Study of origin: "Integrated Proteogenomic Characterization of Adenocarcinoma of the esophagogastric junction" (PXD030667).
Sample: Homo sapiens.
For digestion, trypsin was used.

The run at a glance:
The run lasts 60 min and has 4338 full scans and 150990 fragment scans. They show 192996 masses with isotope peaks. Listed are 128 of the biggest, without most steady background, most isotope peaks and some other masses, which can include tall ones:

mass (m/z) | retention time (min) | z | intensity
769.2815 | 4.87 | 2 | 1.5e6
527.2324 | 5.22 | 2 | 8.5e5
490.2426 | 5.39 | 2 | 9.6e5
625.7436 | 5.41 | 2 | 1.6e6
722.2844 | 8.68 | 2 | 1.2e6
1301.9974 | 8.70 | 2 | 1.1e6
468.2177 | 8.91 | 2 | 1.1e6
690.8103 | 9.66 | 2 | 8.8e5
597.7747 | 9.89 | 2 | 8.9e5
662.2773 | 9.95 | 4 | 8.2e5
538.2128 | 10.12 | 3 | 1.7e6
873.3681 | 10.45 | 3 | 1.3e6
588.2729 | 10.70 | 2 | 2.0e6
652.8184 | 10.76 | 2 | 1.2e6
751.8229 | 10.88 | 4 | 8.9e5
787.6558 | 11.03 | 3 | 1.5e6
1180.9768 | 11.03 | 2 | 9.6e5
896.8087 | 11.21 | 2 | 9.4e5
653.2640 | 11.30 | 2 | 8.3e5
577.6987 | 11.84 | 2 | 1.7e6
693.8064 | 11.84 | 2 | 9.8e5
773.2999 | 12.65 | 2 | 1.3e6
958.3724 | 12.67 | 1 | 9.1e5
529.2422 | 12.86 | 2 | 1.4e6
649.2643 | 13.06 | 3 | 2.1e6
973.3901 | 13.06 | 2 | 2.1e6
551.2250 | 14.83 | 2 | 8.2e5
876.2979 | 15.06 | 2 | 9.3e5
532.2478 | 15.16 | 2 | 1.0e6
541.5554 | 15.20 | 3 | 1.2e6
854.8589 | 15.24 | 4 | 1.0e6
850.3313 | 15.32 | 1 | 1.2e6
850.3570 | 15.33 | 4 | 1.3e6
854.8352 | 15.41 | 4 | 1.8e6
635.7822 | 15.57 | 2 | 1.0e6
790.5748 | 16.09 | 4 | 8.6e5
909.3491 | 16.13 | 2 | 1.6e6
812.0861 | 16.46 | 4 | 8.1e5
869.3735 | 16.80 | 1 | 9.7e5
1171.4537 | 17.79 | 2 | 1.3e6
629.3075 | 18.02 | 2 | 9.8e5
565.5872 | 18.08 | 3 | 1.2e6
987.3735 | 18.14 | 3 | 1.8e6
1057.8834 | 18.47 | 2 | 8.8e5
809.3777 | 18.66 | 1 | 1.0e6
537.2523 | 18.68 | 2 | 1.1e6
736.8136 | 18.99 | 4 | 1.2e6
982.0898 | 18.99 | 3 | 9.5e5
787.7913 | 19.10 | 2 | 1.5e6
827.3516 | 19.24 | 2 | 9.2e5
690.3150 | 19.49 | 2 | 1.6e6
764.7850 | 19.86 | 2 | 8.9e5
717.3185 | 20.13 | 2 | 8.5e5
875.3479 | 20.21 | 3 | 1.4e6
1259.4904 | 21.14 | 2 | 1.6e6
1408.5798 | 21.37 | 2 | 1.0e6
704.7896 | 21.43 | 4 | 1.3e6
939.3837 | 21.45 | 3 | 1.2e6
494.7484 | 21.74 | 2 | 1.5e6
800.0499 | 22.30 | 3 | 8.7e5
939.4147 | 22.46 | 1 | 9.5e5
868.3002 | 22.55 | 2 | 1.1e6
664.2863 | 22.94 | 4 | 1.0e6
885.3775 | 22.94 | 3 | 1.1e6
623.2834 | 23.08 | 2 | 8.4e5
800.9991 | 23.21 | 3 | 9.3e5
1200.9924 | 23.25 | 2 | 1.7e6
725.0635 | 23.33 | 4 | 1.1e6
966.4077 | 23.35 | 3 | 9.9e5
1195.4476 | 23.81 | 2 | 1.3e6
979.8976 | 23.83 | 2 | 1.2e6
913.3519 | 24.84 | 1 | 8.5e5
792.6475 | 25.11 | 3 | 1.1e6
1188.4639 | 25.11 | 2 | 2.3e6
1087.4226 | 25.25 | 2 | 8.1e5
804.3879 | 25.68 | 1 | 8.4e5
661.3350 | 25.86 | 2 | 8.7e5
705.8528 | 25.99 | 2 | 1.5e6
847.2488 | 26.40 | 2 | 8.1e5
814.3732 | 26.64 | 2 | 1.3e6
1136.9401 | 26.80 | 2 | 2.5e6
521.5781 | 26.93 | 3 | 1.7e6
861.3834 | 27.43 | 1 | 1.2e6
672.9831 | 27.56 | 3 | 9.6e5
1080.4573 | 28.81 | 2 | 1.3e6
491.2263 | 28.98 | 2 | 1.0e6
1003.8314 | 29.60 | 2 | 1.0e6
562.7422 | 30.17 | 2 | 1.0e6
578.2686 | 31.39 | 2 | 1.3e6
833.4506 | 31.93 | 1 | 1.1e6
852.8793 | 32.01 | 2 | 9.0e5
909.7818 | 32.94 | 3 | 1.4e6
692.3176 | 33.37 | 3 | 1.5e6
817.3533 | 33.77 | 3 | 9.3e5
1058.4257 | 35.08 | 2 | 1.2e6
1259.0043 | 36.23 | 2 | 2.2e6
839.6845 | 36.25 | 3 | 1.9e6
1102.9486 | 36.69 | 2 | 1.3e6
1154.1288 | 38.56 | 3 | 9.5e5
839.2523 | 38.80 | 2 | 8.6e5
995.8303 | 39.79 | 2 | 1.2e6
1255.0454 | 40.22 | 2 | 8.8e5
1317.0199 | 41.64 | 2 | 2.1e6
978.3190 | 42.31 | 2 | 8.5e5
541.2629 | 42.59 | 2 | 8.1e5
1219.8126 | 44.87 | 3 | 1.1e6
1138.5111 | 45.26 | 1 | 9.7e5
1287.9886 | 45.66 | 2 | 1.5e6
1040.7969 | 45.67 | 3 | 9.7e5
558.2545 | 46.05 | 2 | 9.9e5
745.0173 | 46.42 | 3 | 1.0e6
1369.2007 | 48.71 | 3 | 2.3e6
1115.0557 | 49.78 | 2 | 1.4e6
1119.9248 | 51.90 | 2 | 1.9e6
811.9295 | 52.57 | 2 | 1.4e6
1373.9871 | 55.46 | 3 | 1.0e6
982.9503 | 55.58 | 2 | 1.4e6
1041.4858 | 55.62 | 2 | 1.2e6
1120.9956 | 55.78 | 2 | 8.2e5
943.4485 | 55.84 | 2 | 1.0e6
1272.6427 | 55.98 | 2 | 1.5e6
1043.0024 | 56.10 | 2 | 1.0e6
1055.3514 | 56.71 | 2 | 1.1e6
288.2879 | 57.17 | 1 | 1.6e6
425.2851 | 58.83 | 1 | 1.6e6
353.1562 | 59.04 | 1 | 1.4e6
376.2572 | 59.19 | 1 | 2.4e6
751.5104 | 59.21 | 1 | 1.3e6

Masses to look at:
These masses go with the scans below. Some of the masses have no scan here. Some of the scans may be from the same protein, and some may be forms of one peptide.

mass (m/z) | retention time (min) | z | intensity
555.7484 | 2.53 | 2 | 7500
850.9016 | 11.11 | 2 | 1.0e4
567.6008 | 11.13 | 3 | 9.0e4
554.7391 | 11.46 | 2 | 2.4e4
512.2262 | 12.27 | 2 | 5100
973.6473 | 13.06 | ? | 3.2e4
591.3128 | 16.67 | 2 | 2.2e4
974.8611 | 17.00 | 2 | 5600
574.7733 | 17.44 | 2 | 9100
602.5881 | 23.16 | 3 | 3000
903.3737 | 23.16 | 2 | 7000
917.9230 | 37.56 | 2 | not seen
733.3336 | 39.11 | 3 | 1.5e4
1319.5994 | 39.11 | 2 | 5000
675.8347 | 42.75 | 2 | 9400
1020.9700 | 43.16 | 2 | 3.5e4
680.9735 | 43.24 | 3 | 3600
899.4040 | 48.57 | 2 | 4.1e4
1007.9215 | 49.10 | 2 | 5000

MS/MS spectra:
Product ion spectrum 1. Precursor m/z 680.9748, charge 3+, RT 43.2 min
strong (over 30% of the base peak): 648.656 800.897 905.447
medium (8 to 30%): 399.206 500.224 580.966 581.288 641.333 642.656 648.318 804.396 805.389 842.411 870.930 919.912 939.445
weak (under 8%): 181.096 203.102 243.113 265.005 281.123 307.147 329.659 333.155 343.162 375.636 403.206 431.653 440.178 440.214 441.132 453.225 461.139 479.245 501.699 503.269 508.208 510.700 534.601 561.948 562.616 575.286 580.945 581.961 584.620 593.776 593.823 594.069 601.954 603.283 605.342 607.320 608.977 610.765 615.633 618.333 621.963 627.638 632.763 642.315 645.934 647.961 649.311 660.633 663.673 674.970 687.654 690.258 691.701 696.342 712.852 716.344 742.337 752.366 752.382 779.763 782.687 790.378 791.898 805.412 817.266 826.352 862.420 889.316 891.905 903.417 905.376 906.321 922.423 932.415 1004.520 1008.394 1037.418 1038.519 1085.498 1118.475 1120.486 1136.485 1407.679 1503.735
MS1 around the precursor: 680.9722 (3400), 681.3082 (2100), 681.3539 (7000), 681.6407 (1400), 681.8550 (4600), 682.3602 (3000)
Rank 1: TTGT(+79.97)PPDSSLVTYELHSR (prob. 0.99)
Source protein: Dynactin subunit 2 (DCTN2, Q13561)
Peaks accounted for:
- y3 +HSR, 399.206
- y5 +EL, 641.333
- y6 +Y, 804.396
- y7 +T, 905.447
- y7^2, 453.225
- y8 +V, 1004.520
- y13, 1503.735
- y13^2, 752.382
- y14^2 +P, 800.897
- y16^2 +GT(+79.97), 919.912
- b2 +TT, 203.102
- b4 +GT(+79.97), 441.132
- b10, 1037.418
- b11 +V, 1136.485
- y10-18^2, 593.823
- y14-18^2, 791.898
- y15-98^2, 842.411
- y16-98^2, 870.930
- b4-98, 343.162
- b5-98, 440.214
- b9-98, 826.352
- b9-18, 906.321
- b10-98, 939.445
- b11-98, 1038.519
- b11-18, 1118.475
- prec-98^3, 648.318
- prec-18^3, 674.970
- prec-98^3 M+1, 648.656

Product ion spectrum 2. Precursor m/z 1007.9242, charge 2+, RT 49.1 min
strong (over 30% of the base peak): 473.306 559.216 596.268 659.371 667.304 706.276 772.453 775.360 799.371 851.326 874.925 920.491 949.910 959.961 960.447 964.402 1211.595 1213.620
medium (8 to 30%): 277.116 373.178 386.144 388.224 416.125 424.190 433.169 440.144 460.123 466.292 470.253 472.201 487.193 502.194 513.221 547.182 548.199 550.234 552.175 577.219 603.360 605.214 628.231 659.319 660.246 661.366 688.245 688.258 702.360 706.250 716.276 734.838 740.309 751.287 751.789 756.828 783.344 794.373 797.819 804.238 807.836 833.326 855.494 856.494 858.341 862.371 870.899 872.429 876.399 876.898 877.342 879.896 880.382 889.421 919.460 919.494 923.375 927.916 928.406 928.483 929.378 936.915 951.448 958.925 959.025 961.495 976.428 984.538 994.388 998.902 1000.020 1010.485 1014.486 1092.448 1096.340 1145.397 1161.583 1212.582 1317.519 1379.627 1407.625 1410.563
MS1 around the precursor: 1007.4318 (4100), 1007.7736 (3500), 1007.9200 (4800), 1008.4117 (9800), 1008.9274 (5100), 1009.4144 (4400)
Rank 1: TGYES(+79.97)GEYEM(+15.99)LGEGLGVK (prob. 0.80); or T(+79.97)GYESGEYEM(+15.99)LGEGLGVK (prob. 0.10)
The peaks do not settle the modification site.
Source protein: Dynactin subunit 2 (DCTN2, Q13561)
Fragments explained for the first candidate:
- y5, 473.306
- y7 +GE, 659.371
- y8 +L, 772.453
- y9 +M(+15.99), 919.494
- y11 +YE, 1211.595
- b7, 804.238
- b9 +YE, 1096.340
- y9-64, 855.494
- y10-64, 984.538
- y16-98^2, 879.896
- b4-18, 433.169
- b6-98, 577.219
- b10-98, 1145.397
- prec-98^2, 958.925
- prec-18^2, 998.902
- internal YEM(+15.99), 440.144

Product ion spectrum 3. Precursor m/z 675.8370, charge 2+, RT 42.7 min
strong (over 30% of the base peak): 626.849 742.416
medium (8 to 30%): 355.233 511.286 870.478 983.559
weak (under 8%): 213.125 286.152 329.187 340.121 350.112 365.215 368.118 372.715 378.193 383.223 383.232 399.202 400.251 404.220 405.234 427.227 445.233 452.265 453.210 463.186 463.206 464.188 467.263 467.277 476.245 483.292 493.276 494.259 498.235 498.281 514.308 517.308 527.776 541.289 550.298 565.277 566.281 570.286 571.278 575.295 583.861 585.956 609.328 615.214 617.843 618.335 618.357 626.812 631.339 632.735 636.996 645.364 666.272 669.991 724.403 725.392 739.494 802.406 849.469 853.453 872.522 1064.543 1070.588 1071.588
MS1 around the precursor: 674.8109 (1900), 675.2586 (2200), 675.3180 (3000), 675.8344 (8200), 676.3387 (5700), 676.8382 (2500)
Rank 1: S(+79.97)LSLQPQLTQR (prob. 0.98)
Source protein: Thromboxane A2 receptor (TBXA2R, P21731)
Peaks accounted for:
- y3 +TQR, 404.220
- y4 +L, 517.308
- y5 +Q, 645.364
- y6 +P, 742.416
- y7 +Q, 870.478
- y8 +L, 983.559
- y9 +S, 1070.588
- b3 +S(+79.97)LS, 368.118
- y2-17, 286.152
- y6-18, 724.403
- y6-17, 725.392
- y7-17, 853.453
- y7-17^2, 427.227
- b3-18, 350.112
- b4-98, 383.232
- b4-18, 463.186
- b5-98, 511.286
- b8-98, 849.469
- a3, 340.121
- prec-98^2, 626.849

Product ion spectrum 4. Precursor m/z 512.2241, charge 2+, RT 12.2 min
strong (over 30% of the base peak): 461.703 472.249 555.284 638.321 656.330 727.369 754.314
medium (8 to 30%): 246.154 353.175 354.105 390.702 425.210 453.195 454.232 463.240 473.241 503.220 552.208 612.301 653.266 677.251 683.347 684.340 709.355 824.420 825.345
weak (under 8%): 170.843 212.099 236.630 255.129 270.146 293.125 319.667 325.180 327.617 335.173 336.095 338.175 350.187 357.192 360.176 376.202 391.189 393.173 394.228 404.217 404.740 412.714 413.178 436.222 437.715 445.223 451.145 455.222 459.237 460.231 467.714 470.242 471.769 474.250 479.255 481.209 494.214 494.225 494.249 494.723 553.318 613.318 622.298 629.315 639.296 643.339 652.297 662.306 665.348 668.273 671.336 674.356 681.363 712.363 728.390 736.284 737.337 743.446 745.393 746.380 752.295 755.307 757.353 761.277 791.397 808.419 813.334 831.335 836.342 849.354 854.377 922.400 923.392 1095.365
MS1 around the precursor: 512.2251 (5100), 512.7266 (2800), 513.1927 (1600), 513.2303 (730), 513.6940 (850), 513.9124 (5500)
Rank 1: TPATT(+79.97)PEAR (prob. 0.95)
Source protein: THO complex subunit 2 (THOC2, Q8NI27)
Peaks accounted for:
- y2 +AR, 246.154
- y4 +PE, 472.249
- y4^2, 236.630
- y5 +T(+79.97), 653.266
- y6 +T, 754.314
- y7 +A, 825.345
- y7^2, 413.178
- y8 +P, 922.400
- y8^2, 461.703
- b3 +TPA, 270.146
- b5 +TT(+79.97), 552.208
- b8 +PEA, 849.354
- y3-18, 357.192
- y4-17, 455.222
- y5-98, 555.284
- y6-98, 656.330
- y7-98, 727.369
- y8-98, 824.420
- y8-98^2, 412.714
- y8-17^2, 453.195
- b4-18, 353.175
- b5-98, 454.232
- b8-18, 831.335
- prec-98^2, 463.240
- prec-18^2, 503.220
- internal ATT(+79.97)-18, 336.095
- internal ATT(+79.97), 354.105
- internal PATT(+79.97)PE, 677.251

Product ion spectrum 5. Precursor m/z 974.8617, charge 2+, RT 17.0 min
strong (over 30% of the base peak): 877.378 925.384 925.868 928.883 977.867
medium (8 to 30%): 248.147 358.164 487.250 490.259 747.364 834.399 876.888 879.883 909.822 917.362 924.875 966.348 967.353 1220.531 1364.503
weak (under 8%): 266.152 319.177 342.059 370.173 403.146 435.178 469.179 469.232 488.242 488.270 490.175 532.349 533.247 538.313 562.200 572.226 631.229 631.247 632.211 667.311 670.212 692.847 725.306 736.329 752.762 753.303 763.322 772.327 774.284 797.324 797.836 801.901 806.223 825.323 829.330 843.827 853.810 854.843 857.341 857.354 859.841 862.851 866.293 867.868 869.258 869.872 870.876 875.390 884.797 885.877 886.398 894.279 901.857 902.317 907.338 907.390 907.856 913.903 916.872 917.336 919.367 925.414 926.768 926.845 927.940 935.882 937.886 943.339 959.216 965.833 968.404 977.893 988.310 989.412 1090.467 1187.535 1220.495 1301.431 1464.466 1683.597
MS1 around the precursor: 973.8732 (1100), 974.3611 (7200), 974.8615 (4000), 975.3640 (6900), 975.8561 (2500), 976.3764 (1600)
Rank 1: HKS(+79.97)ES(+79.97)PC(+57.02)ESPYPNEK (prob. 0.99)
Source protein: THO complex subunit 2 (THOC2, Q8NI27)
Peaks accounted for:
- y4, 487.250
- y6 +PY, 747.364
- y7 +S, 834.399
- y10 +PC(+57.02)E, 1220.531
- b4, 562.200
- y4-18, 469.232
- y14-98^2, 857.341
- b2-18, 248.147
- b5-98, 631.229
- b11-98, 1364.503
- prec-98^2, 925.868
- prec-17^2, 966.348

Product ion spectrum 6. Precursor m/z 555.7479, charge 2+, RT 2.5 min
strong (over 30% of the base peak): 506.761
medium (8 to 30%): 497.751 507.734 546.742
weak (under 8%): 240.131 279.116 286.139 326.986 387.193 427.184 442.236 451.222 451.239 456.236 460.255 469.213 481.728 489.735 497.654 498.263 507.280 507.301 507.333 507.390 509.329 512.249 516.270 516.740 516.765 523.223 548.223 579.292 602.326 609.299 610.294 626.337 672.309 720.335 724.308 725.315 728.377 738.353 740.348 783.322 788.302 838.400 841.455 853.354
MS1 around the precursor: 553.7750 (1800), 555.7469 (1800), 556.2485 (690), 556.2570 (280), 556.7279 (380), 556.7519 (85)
Rank 1: EKEPS(+79.97)RER (prob. 0.70)
Source protein: THO complex subunit 2 (THOC2, Q8NI27), if the peptide is right
Peaks accounted for:
- y3 +RER, 460.255
- y5 +PS(+79.97), 724.308
- y6 +E, 853.354
- y6^2, 427.184
- b3 +EKE, 387.193
- y5-98, 626.337
- y7-98^2, 442.236
- b2-18, 240.131
- b7-98, 838.400
- prec-98^2, 506.761
- prec-18^2, 546.742

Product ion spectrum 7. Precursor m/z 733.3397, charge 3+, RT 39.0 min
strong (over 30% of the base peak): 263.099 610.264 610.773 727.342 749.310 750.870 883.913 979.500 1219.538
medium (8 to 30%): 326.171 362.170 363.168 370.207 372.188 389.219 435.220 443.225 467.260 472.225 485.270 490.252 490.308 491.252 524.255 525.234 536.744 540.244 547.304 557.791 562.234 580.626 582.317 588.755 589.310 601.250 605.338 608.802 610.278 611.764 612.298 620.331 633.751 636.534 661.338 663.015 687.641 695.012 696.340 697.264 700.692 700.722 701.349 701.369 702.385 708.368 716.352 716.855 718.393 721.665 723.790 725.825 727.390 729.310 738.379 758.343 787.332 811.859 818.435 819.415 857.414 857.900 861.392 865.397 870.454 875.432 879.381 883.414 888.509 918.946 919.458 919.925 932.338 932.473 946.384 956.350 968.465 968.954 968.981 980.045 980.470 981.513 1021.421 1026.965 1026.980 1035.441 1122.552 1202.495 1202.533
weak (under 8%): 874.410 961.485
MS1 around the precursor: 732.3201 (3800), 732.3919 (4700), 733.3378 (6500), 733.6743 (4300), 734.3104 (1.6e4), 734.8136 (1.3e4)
Rank 1: DFVAPHLAQPTGSQS(+79.97)PPPGSK (prob. 0.85)
Source protein: FAST kinase domain-containing protein 4 (TBRG4, Q969Z0)
Peaks accounted for:
- y5, 485.270
- y6 +P, 582.317
- y7 +S(+79.97), 749.310
- y10 +GSQ, 1021.421
- y12 +PT, 1219.538
- y12^2, 610.278
- y17^2, 883.414
- y18^2 +A, 918.946
- y19^2 +V, 968.465
- b2 +DF, 263.099
- b3 +V, 362.170
- b9, 979.500
- b9^2, 490.252
- b11^2 +PT, 589.310
- b13^2 +GS, 661.338
- y4-18, 370.207
- y5-18, 467.260
- y7-98^2, 326.171
- y9-18, 946.384
- y12-17, 1202.495
- y17-18^2, 874.410
- b9-18, 961.485
- b12-18^2, 608.802
- b14-18^2, 716.352
- b14-17^2, 716.855
- prec-98^3, 700.692
- prec-18^3, 727.342

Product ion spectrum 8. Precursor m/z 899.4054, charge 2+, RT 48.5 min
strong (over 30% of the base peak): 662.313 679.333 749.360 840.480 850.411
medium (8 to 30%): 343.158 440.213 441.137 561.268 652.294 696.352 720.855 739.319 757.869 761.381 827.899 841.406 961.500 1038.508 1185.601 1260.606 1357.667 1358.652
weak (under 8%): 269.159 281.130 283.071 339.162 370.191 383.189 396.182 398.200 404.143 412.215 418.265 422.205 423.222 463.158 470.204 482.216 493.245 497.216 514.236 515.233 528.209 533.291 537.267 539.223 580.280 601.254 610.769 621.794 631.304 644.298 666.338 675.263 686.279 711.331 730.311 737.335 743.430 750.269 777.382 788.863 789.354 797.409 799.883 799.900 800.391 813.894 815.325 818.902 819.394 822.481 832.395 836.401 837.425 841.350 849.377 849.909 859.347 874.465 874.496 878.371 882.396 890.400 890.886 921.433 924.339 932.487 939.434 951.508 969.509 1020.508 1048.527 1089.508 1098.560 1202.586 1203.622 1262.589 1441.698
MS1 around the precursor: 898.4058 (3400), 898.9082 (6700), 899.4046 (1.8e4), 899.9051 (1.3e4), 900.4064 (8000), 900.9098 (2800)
Compared with scan 1, the neutral mass is about 243.11 Da lighter. Recurring here: scan 1's b4. Shifted by that mass, divided by the ion's charge: scan 1's y13 to 1260.606 (y11 here), y14^2 to 679.333 (y12^2 here).
Rank 1: TTGT(+79.97)PPDSSLVTYELH (prob. 0.95)
Source protein: Dynactin subunit 2 (DCTN2, Q13561)
Peaks accounted for:
- y2 +LH, 269.159
- y3 +E, 398.200
- y4 +Y, 561.268
- y5 +T, 662.313
- y6 +V, 761.381
- y7 +L, 874.465
- y8 +S, 961.500
- y9 +S, 1048.527
- y11 +PD, 1260.606
- y12 +P, 1357.667
- y12^2, 679.333
- b4, 441.137
- b7 +PPD, 750.269
- b9 +SS, 924.339
- y5-18, 644.298
- y13-98^2, 720.855
- y14-98^2, 749.360
- y14-18^2, 789.354
- y15-98^2, 799.883
- b4-98, 343.158
- b5-98, 440.213
- b6-98, 537.267
- b7-98, 652.294
- b8-98, 739.319
- b10-98, 939.434
- b11-98, 1038.508
- prec-98^2, 850.411
- prec-18^2, 890.400
- prec-17^2, 890.886
- y15-98^2 M+1, 800.391

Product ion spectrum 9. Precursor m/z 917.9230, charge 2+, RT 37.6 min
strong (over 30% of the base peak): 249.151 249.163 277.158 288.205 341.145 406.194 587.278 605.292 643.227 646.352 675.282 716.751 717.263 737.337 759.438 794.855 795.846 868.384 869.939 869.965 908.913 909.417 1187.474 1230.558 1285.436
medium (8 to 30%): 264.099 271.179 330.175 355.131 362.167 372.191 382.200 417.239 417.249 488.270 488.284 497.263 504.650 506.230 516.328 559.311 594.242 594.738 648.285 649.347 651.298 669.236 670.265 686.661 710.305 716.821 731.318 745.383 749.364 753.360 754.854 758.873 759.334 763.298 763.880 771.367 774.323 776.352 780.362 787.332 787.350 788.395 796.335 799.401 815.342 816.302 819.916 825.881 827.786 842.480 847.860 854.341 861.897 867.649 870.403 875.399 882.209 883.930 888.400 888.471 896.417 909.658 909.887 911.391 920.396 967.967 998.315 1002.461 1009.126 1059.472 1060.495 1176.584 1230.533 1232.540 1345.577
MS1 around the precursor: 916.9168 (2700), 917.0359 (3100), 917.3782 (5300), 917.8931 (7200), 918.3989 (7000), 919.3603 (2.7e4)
Rank 1: VFDKDGNGY(+79.97)ISAAELR (prob. 0.99)
Source protein: Calmodulin-1 (CALM1, P0DP23)
Peaks accounted for:
- y2 +LR, 288.205
- y3 +E, 417.249
- y4 +A, 488.284
- y5 +A, 559.311
- y6 +S, 646.352
- y7 +I, 759.438
- y8 +Y(+79.97), 1002.461
- y9 +G, 1059.472
- y10^2 +N, 587.278
- y11 +G, 1230.558
- y12 +D, 1345.577
- y13^2 +K, 737.337
- y14^2 +D, 794.855
- y15^2 +F, 868.384
- b3 +VFD, 362.167
- b5 +KD, 605.292
- b7 +GN, 776.352
- b14^2, 774.323
- y2-17, 271.179
- b7-17, 759.334
- prec-18^2, 908.913
- prec-17^2, 909.417

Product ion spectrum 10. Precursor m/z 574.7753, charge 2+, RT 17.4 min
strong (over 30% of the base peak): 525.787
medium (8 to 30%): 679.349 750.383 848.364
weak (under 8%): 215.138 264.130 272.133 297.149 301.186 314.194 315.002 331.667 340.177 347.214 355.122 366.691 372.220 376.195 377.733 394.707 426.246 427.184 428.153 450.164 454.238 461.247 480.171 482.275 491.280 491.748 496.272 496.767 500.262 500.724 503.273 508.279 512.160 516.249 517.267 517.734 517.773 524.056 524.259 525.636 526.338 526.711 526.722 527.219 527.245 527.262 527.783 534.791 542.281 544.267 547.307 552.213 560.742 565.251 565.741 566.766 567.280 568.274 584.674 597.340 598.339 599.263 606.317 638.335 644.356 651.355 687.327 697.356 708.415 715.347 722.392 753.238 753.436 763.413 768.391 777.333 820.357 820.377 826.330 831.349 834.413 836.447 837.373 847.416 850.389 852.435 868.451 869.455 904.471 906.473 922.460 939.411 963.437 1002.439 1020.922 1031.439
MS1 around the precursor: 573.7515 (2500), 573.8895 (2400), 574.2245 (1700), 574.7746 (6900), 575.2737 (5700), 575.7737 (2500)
Rank 1: S(+79.97)LDRPQAPGK (prob. 0.99)
Source protein: Protein BNIP5 (BNIP5, P0C671)
Peaks accounted for:
- y3 +PGK, 301.186
- y4 +A, 372.220
- y6 +PQ, 597.340
- y7 +R, 753.436
- y8 +D, 868.451
- y9^2 +L, 491.280
- b4, 552.213
- b6 +PQ, 777.333
- b7 +A, 848.364
- b9 +PG, 1002.439
- y9-18^2, 482.275
- b4-98, 454.238
- b6-98, 679.349
- b6-98^2, 340.177
- b7-98, 750.383
- b7-17, 831.349
- b9-98, 904.471
- prec-98^2, 525.787
- internal DR, 272.133

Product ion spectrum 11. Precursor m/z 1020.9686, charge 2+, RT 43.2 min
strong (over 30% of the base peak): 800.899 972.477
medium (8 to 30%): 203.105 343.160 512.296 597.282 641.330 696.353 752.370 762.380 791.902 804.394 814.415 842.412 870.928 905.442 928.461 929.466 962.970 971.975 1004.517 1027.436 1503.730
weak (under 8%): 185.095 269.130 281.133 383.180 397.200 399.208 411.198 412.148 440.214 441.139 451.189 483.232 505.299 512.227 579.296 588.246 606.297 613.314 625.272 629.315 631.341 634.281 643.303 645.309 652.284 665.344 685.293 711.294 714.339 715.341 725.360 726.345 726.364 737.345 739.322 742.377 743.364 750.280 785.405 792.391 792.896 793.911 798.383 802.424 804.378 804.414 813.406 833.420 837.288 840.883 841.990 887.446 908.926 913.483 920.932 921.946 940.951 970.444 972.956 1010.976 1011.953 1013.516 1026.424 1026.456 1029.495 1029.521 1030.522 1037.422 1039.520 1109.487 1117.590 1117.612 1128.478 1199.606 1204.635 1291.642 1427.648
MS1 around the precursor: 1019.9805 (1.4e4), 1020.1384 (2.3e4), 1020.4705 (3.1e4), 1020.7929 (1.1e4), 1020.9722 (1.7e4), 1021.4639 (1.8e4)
The same neutral mass as scan 1, at another charge and at about the same time. The peaks in common include scan 1's y3, y5, y6, y7, y8, y13, y13^2 and y14^2.
Rank 1: TTGT(+79.97)PPDSSLVTYELHSR (prob. 0.99)
Source protein: Dynactin subunit 2 (DCTN2, Q13561)
Peaks accounted for:
- y3 +HSR, 399.208
- y4 +L, 512.296
- y5 +E, 641.330
- y6 +Y, 804.394
- y7 +T, 905.442
- y8 +V, 1004.517
- y9 +L, 1117.590
- y10 +S, 1204.635
- y11 +S, 1291.642
- y13 +PD, 1503.730
- y13^2, 752.370
- y14^2 +P, 800.899
- y17^2 +TGT(+79.97), 970.444
- b2 +TT, 203.105
- b4 +GT(+79.97), 441.139
- b7 +PPD, 750.280
- b8 +S, 837.288
- b10 +SL, 1037.422
- y7-18, 887.446
- y13-18^2, 743.364
- y14-18^2, 791.902
- y14-17^2, 792.391
- y15-98^2, 842.412
- y16-98^2, 870.928
- b2-18, 185.095
- b4-98, 343.160
- b5-98, 440.214
- b7-98, 652.284
- b8-98, 739.322
- prec-98^2, 971.975
- prec-18^2, 1011.953
- internal PPDSSL, 597.282
- y14-17^2 M+1, 792.896
- prec-98^2 M+1, 972.477

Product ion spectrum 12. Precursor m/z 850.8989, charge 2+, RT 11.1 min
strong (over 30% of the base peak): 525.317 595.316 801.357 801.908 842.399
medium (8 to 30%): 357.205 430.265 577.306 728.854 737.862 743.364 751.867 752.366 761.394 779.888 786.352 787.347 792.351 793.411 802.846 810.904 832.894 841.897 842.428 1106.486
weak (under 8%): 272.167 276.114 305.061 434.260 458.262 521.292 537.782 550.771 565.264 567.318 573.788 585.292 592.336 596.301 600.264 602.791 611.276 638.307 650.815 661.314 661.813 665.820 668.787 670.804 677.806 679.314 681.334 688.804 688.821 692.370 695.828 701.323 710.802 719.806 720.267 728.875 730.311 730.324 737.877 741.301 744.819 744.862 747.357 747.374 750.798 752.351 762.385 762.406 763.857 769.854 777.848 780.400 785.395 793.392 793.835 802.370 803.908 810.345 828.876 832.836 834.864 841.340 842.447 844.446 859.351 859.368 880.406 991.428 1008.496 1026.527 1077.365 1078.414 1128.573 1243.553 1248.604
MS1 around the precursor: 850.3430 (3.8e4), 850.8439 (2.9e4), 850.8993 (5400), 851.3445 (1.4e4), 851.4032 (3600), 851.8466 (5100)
Rank 1: KIDTHPS(+79.97)PSHSSTVK (prob. 0.99)
Source protein: THO complex subunit 2 (THOC2, Q8NI27)
Peaks accounted for:
- y4, 434.260
- y5 +S, 521.292
- y8 +PSH, 842.428
- y10 +PS(+79.97), 1106.486
- y11 +H, 1243.553
- y13^2 +DT, 730.311
- b4, 458.262
- b5 +H, 595.316
- b6 +P, 692.370
- b7 +S(+79.97), 859.368
- b14^2, 777.848
- y9-18, 991.428
- y14-98^2, 737.862
- b5-18, 577.306
- b7-98, 761.394
- b11-98^2, 585.292
- b12-18^2, 668.787
- b13-17^2, 719.806
- b14-98^2, 728.854
- a4, 430.265
- prec-98^2, 801.908
- prec-18^2, 841.897
- prec-18^2 M+1, 842.399

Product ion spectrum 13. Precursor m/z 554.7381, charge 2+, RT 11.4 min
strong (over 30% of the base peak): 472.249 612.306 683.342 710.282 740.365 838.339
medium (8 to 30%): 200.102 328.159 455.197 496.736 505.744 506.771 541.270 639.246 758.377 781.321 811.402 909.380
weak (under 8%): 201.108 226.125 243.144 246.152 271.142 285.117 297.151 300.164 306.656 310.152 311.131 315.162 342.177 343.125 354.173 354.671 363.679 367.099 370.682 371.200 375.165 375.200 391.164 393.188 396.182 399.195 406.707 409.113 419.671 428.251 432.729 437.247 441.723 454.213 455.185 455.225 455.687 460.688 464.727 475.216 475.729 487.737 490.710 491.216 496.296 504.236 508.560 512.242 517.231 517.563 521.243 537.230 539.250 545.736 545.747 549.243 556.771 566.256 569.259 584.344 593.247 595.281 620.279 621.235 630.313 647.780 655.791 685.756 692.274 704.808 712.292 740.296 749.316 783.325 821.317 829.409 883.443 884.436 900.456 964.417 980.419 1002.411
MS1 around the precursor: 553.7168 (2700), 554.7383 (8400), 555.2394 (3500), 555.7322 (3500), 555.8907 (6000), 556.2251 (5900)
Rank 1: AGAAGAAS(+79.97)PEAR (prob. 0.99)
Source protein: Protein BNIP5 (BNIP5, P0C671)
Peaks accounted for:
- y2 +AR, 246.152
- y3 +E, 375.200
- y4 +P, 472.249
- y5 +S(+79.97), 639.246
- y6 +A, 710.282
- y7 +A, 781.321
- y7^2, 391.164
- y8 +G, 838.339
- y8^2, 419.671
- y9 +A, 909.380
- y9^2, 455.197
- y10 +A, 980.419
- y10^2, 490.710
- b3 +AGA, 200.102
- b4 +A, 271.142
- b5 +G, 328.159
- b6 +A, 399.195
- y4-17, 455.225
- y5-98, 541.270
- y5-18, 621.235
- y6-98, 612.306
- y6-18, 692.274
- y6-98^2, 306.656
- y7-98, 683.342
- y7-98^2, 342.177
- y8-98, 740.365
- y8-17, 821.317
- y8-98^2, 370.682
- y9-98, 811.402
- y10-98^2, 441.723
- b5-18, 310.152
- b8-98, 539.250
- a4, 243.144
- a5, 300.164
- a6, 371.200
- prec-18^2, 545.736
- internal GAAS(+79.97), 367.099
- b3 M+1, 201.108

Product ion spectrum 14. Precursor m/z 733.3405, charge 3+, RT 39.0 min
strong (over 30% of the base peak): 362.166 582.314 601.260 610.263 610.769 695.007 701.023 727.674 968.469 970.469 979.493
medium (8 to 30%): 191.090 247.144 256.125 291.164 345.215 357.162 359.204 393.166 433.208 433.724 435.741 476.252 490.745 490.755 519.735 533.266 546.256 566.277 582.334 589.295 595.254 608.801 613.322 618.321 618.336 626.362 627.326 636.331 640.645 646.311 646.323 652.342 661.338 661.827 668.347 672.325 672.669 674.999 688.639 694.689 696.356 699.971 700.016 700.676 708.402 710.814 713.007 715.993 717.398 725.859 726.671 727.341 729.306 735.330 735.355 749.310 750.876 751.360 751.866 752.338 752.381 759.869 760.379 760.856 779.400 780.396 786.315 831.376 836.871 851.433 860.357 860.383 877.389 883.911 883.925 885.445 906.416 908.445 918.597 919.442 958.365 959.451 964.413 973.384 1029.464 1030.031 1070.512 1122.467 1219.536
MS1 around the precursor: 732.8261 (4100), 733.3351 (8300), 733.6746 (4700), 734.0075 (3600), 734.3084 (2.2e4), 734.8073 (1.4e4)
Same precursor as scan 7 and at about the same time. Shared peaks include that scan's b3, b9, b13^2, y7, y12, y12^2 and y19^2.
Rank 1: DFVAPHLAQPTGSQS(+79.97)PPPGSK (prob. 0.95)
Source protein: FAST kinase domain-containing protein 4 (TBRG4, Q969Z0)
Peaks accounted for:
- y3 +GSK, 291.164
- y6 +PPP, 582.334
- y7 +S(+79.97), 749.310
- y8 +Q, 877.389
- y9 +S, 964.413
- y11 +TG, 1122.467
- y12 +P, 1219.536
- y12^2, 610.263
- y19^2, 968.469
- b3 +DFV, 362.166
- b4 +A, 433.208
- b7 +PHL, 780.396
- b8 +A, 851.433
- b9 +Q, 979.493
- b11^2 +PT, 589.295
- b13^2 +GS, 661.338
- y8-98, 779.400
- y8-17, 860.357
- y9-98^2, 433.724
- y12-18^2, 601.260
- y19-18^2, 959.451
- b12-18^2, 608.801
- b15-98^2, 759.869
- prec-98^3, 700.676
- prec-18^3, 727.341
- prec-17^3, 727.674
- internal PTG, 256.125
- y12^2 M+1, 610.769

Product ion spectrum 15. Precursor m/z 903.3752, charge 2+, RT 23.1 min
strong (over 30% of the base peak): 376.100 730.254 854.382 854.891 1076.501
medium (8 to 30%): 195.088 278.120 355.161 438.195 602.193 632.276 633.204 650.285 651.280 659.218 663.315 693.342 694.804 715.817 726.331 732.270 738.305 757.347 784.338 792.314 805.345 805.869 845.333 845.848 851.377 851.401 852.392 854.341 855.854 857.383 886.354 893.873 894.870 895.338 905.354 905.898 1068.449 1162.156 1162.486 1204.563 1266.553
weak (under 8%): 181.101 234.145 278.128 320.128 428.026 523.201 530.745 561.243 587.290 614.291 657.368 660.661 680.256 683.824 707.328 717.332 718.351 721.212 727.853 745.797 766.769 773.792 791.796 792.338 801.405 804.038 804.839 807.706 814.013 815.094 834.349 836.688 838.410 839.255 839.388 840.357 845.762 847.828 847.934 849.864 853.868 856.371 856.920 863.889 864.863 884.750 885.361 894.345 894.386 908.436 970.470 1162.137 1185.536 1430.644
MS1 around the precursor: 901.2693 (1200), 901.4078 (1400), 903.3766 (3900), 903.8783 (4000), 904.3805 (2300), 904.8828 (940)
Rank 1: GHT(+79.97)PEGAPQLSGAC(+57.02)ESK (prob. 0.99)
Source protein: Protein BNIP5 (BNIP5, P0C671)
Peaks accounted for:
- y2 +SK, 234.145
- y6, 651.280
- y7 +S, 738.305
- y8 +L, 851.401
- y10 +PQ, 1076.501
- y12 +GA, 1204.563
- y14 +PE, 1430.644
- b2 +GH, 195.088
- b3 +T(+79.97), 376.100
- b5 +PE, 602.193
- b6 +G, 659.218
- b7 +A, 730.254
- b10 +PQL, 1068.449
- y14-17^2, 707.328
- y15-98^2, 757.347
- b3-98, 278.128
- b6-98, 561.243
- b7-98, 632.276
- b9-98, 857.383
- b10-98, 970.470
- prec-98^2, 854.382
- prec-18^2, 894.386
- prec-17^2, 894.870
- internal PEGA, 355.161
- prec-98^2 M+1, 854.891

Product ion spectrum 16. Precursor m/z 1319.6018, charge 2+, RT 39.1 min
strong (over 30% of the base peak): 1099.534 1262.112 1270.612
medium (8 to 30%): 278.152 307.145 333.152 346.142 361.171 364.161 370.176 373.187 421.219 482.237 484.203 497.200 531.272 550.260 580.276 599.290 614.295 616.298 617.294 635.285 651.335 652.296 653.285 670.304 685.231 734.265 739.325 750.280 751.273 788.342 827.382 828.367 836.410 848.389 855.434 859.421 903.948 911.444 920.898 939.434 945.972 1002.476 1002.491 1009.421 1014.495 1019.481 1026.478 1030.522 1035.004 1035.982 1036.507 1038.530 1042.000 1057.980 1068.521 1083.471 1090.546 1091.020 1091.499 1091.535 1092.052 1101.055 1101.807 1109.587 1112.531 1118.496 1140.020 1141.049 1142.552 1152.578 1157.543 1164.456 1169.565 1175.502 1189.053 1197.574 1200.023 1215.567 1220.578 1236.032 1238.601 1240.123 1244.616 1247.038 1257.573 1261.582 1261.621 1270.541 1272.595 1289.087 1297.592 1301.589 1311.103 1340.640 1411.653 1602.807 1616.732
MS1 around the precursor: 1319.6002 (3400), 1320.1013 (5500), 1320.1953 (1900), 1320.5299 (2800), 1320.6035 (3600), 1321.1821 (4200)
Rank 1: TTGTPPDS(+79.97)SLVTYELHSRPEQDK (prob. 0.45); or TTGTPPDSS(+79.97)LVTYELHSRPEQDK (prob. 0.25); or TTGTPPDSSLVT(+79.97)YELHSRPEQDK (prob. 0.20)
The peaks do not settle the modification site.
Source protein: Dynactin subunit 2 (DCTN2, Q13561)
Fragments explained for the first candidate:
- y5, 616.298
- y7 +SR, 859.421
- y9 +LH, 1109.587
- y10 +E, 1238.601
- b4, 361.171
- b7 +PPD, 670.304
- b21^2, 1189.053
- y10-18, 1220.578
- y18-98^2, 1042.000
- y19-98^2, 1090.546
- y20-98^2, 1141.049
- y21-98^2, 1169.565
- b7-18, 652.296
- b8-98, 739.325
- b10-98, 939.434
- b11-98, 1038.530
- b11-18, 1118.496
- b22-98^2, 1197.574
- prec-98^2, 1270.612
- prec-17^2, 1311.103

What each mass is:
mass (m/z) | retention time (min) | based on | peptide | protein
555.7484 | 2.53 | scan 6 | EKEPS(+79.97)RER (uncertain) | THOC2, if the peptide is right
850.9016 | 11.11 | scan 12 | KIDTHPS(+79.97)PSHSSTVK | THOC2
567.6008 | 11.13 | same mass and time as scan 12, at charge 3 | KIDTHPS(+79.97)PSHSSTVK | THOC2
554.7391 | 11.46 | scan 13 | AGAAGAAS(+79.97)PEAR | BNIP5
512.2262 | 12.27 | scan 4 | TPATT(+79.97)PEAR | THOC2
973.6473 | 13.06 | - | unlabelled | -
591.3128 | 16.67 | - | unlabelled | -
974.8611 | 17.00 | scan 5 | HKS(+79.97)ES(+79.97)PC(+57.02)ESPYPNEK | THOC2
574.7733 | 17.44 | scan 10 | S(+79.97)LDRPQAPGK | BNIP5
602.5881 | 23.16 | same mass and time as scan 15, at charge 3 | GHT(+79.97)PEGAPQLSGAC(+57.02)ESK | BNIP5
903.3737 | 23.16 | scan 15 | GHT(+79.97)PEGAPQLSGAC(+57.02)ESK | BNIP5
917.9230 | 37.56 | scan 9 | VFDKDGNGY(+79.97)ISAAELR | CALM1
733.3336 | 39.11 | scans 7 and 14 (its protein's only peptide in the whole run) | DFVAPHLAQPTGSQS(+79.97)PPPGSK | TBRG4 (rests on one peptide)
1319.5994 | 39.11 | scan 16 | TTGTPPDS(+79.97)SLVTYELHSRPEQDK (site uncertain) | DCTN2
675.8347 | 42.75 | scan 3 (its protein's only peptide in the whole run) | S(+79.97)LSLQPQLTQR | TBXA2R (rests on one peptide)
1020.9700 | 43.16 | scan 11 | TTGT(+79.97)PPDSSLVTYELHSR | DCTN2
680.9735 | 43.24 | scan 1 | TTGT(+79.97)PPDSSLVTYELHSR | DCTN2
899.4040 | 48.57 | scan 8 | TTGT(+79.97)PPDSSLVTYELH | DCTN2
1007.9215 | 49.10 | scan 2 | TGYES(+79.97)GEYEM(+15.99)LGEGLGVK (site uncertain) | DCTN2

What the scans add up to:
- Scans 1, 2, 8, 11 and 16: 4 peptides of Dynactin subunit 2 (DCTN2, Q13561). These scans cover residues 79-96 and 195-217 of its 401 residues.
- Scans 4, 5 and 12: 3 peptides of THO complex subunit 2 (THOC2, Q8NI27). These scans cover residues 1285-1293, 1411-1425 and 1512-1526 of its 1593 residues. Scan 6 may belong here too.
- Scans 10, 13 and 15: 3 peptides of Protein BNIP5 (BNIP5, P0C671). These scans cover residues 18-27, 456-467 and 519-535 of its 652 residues.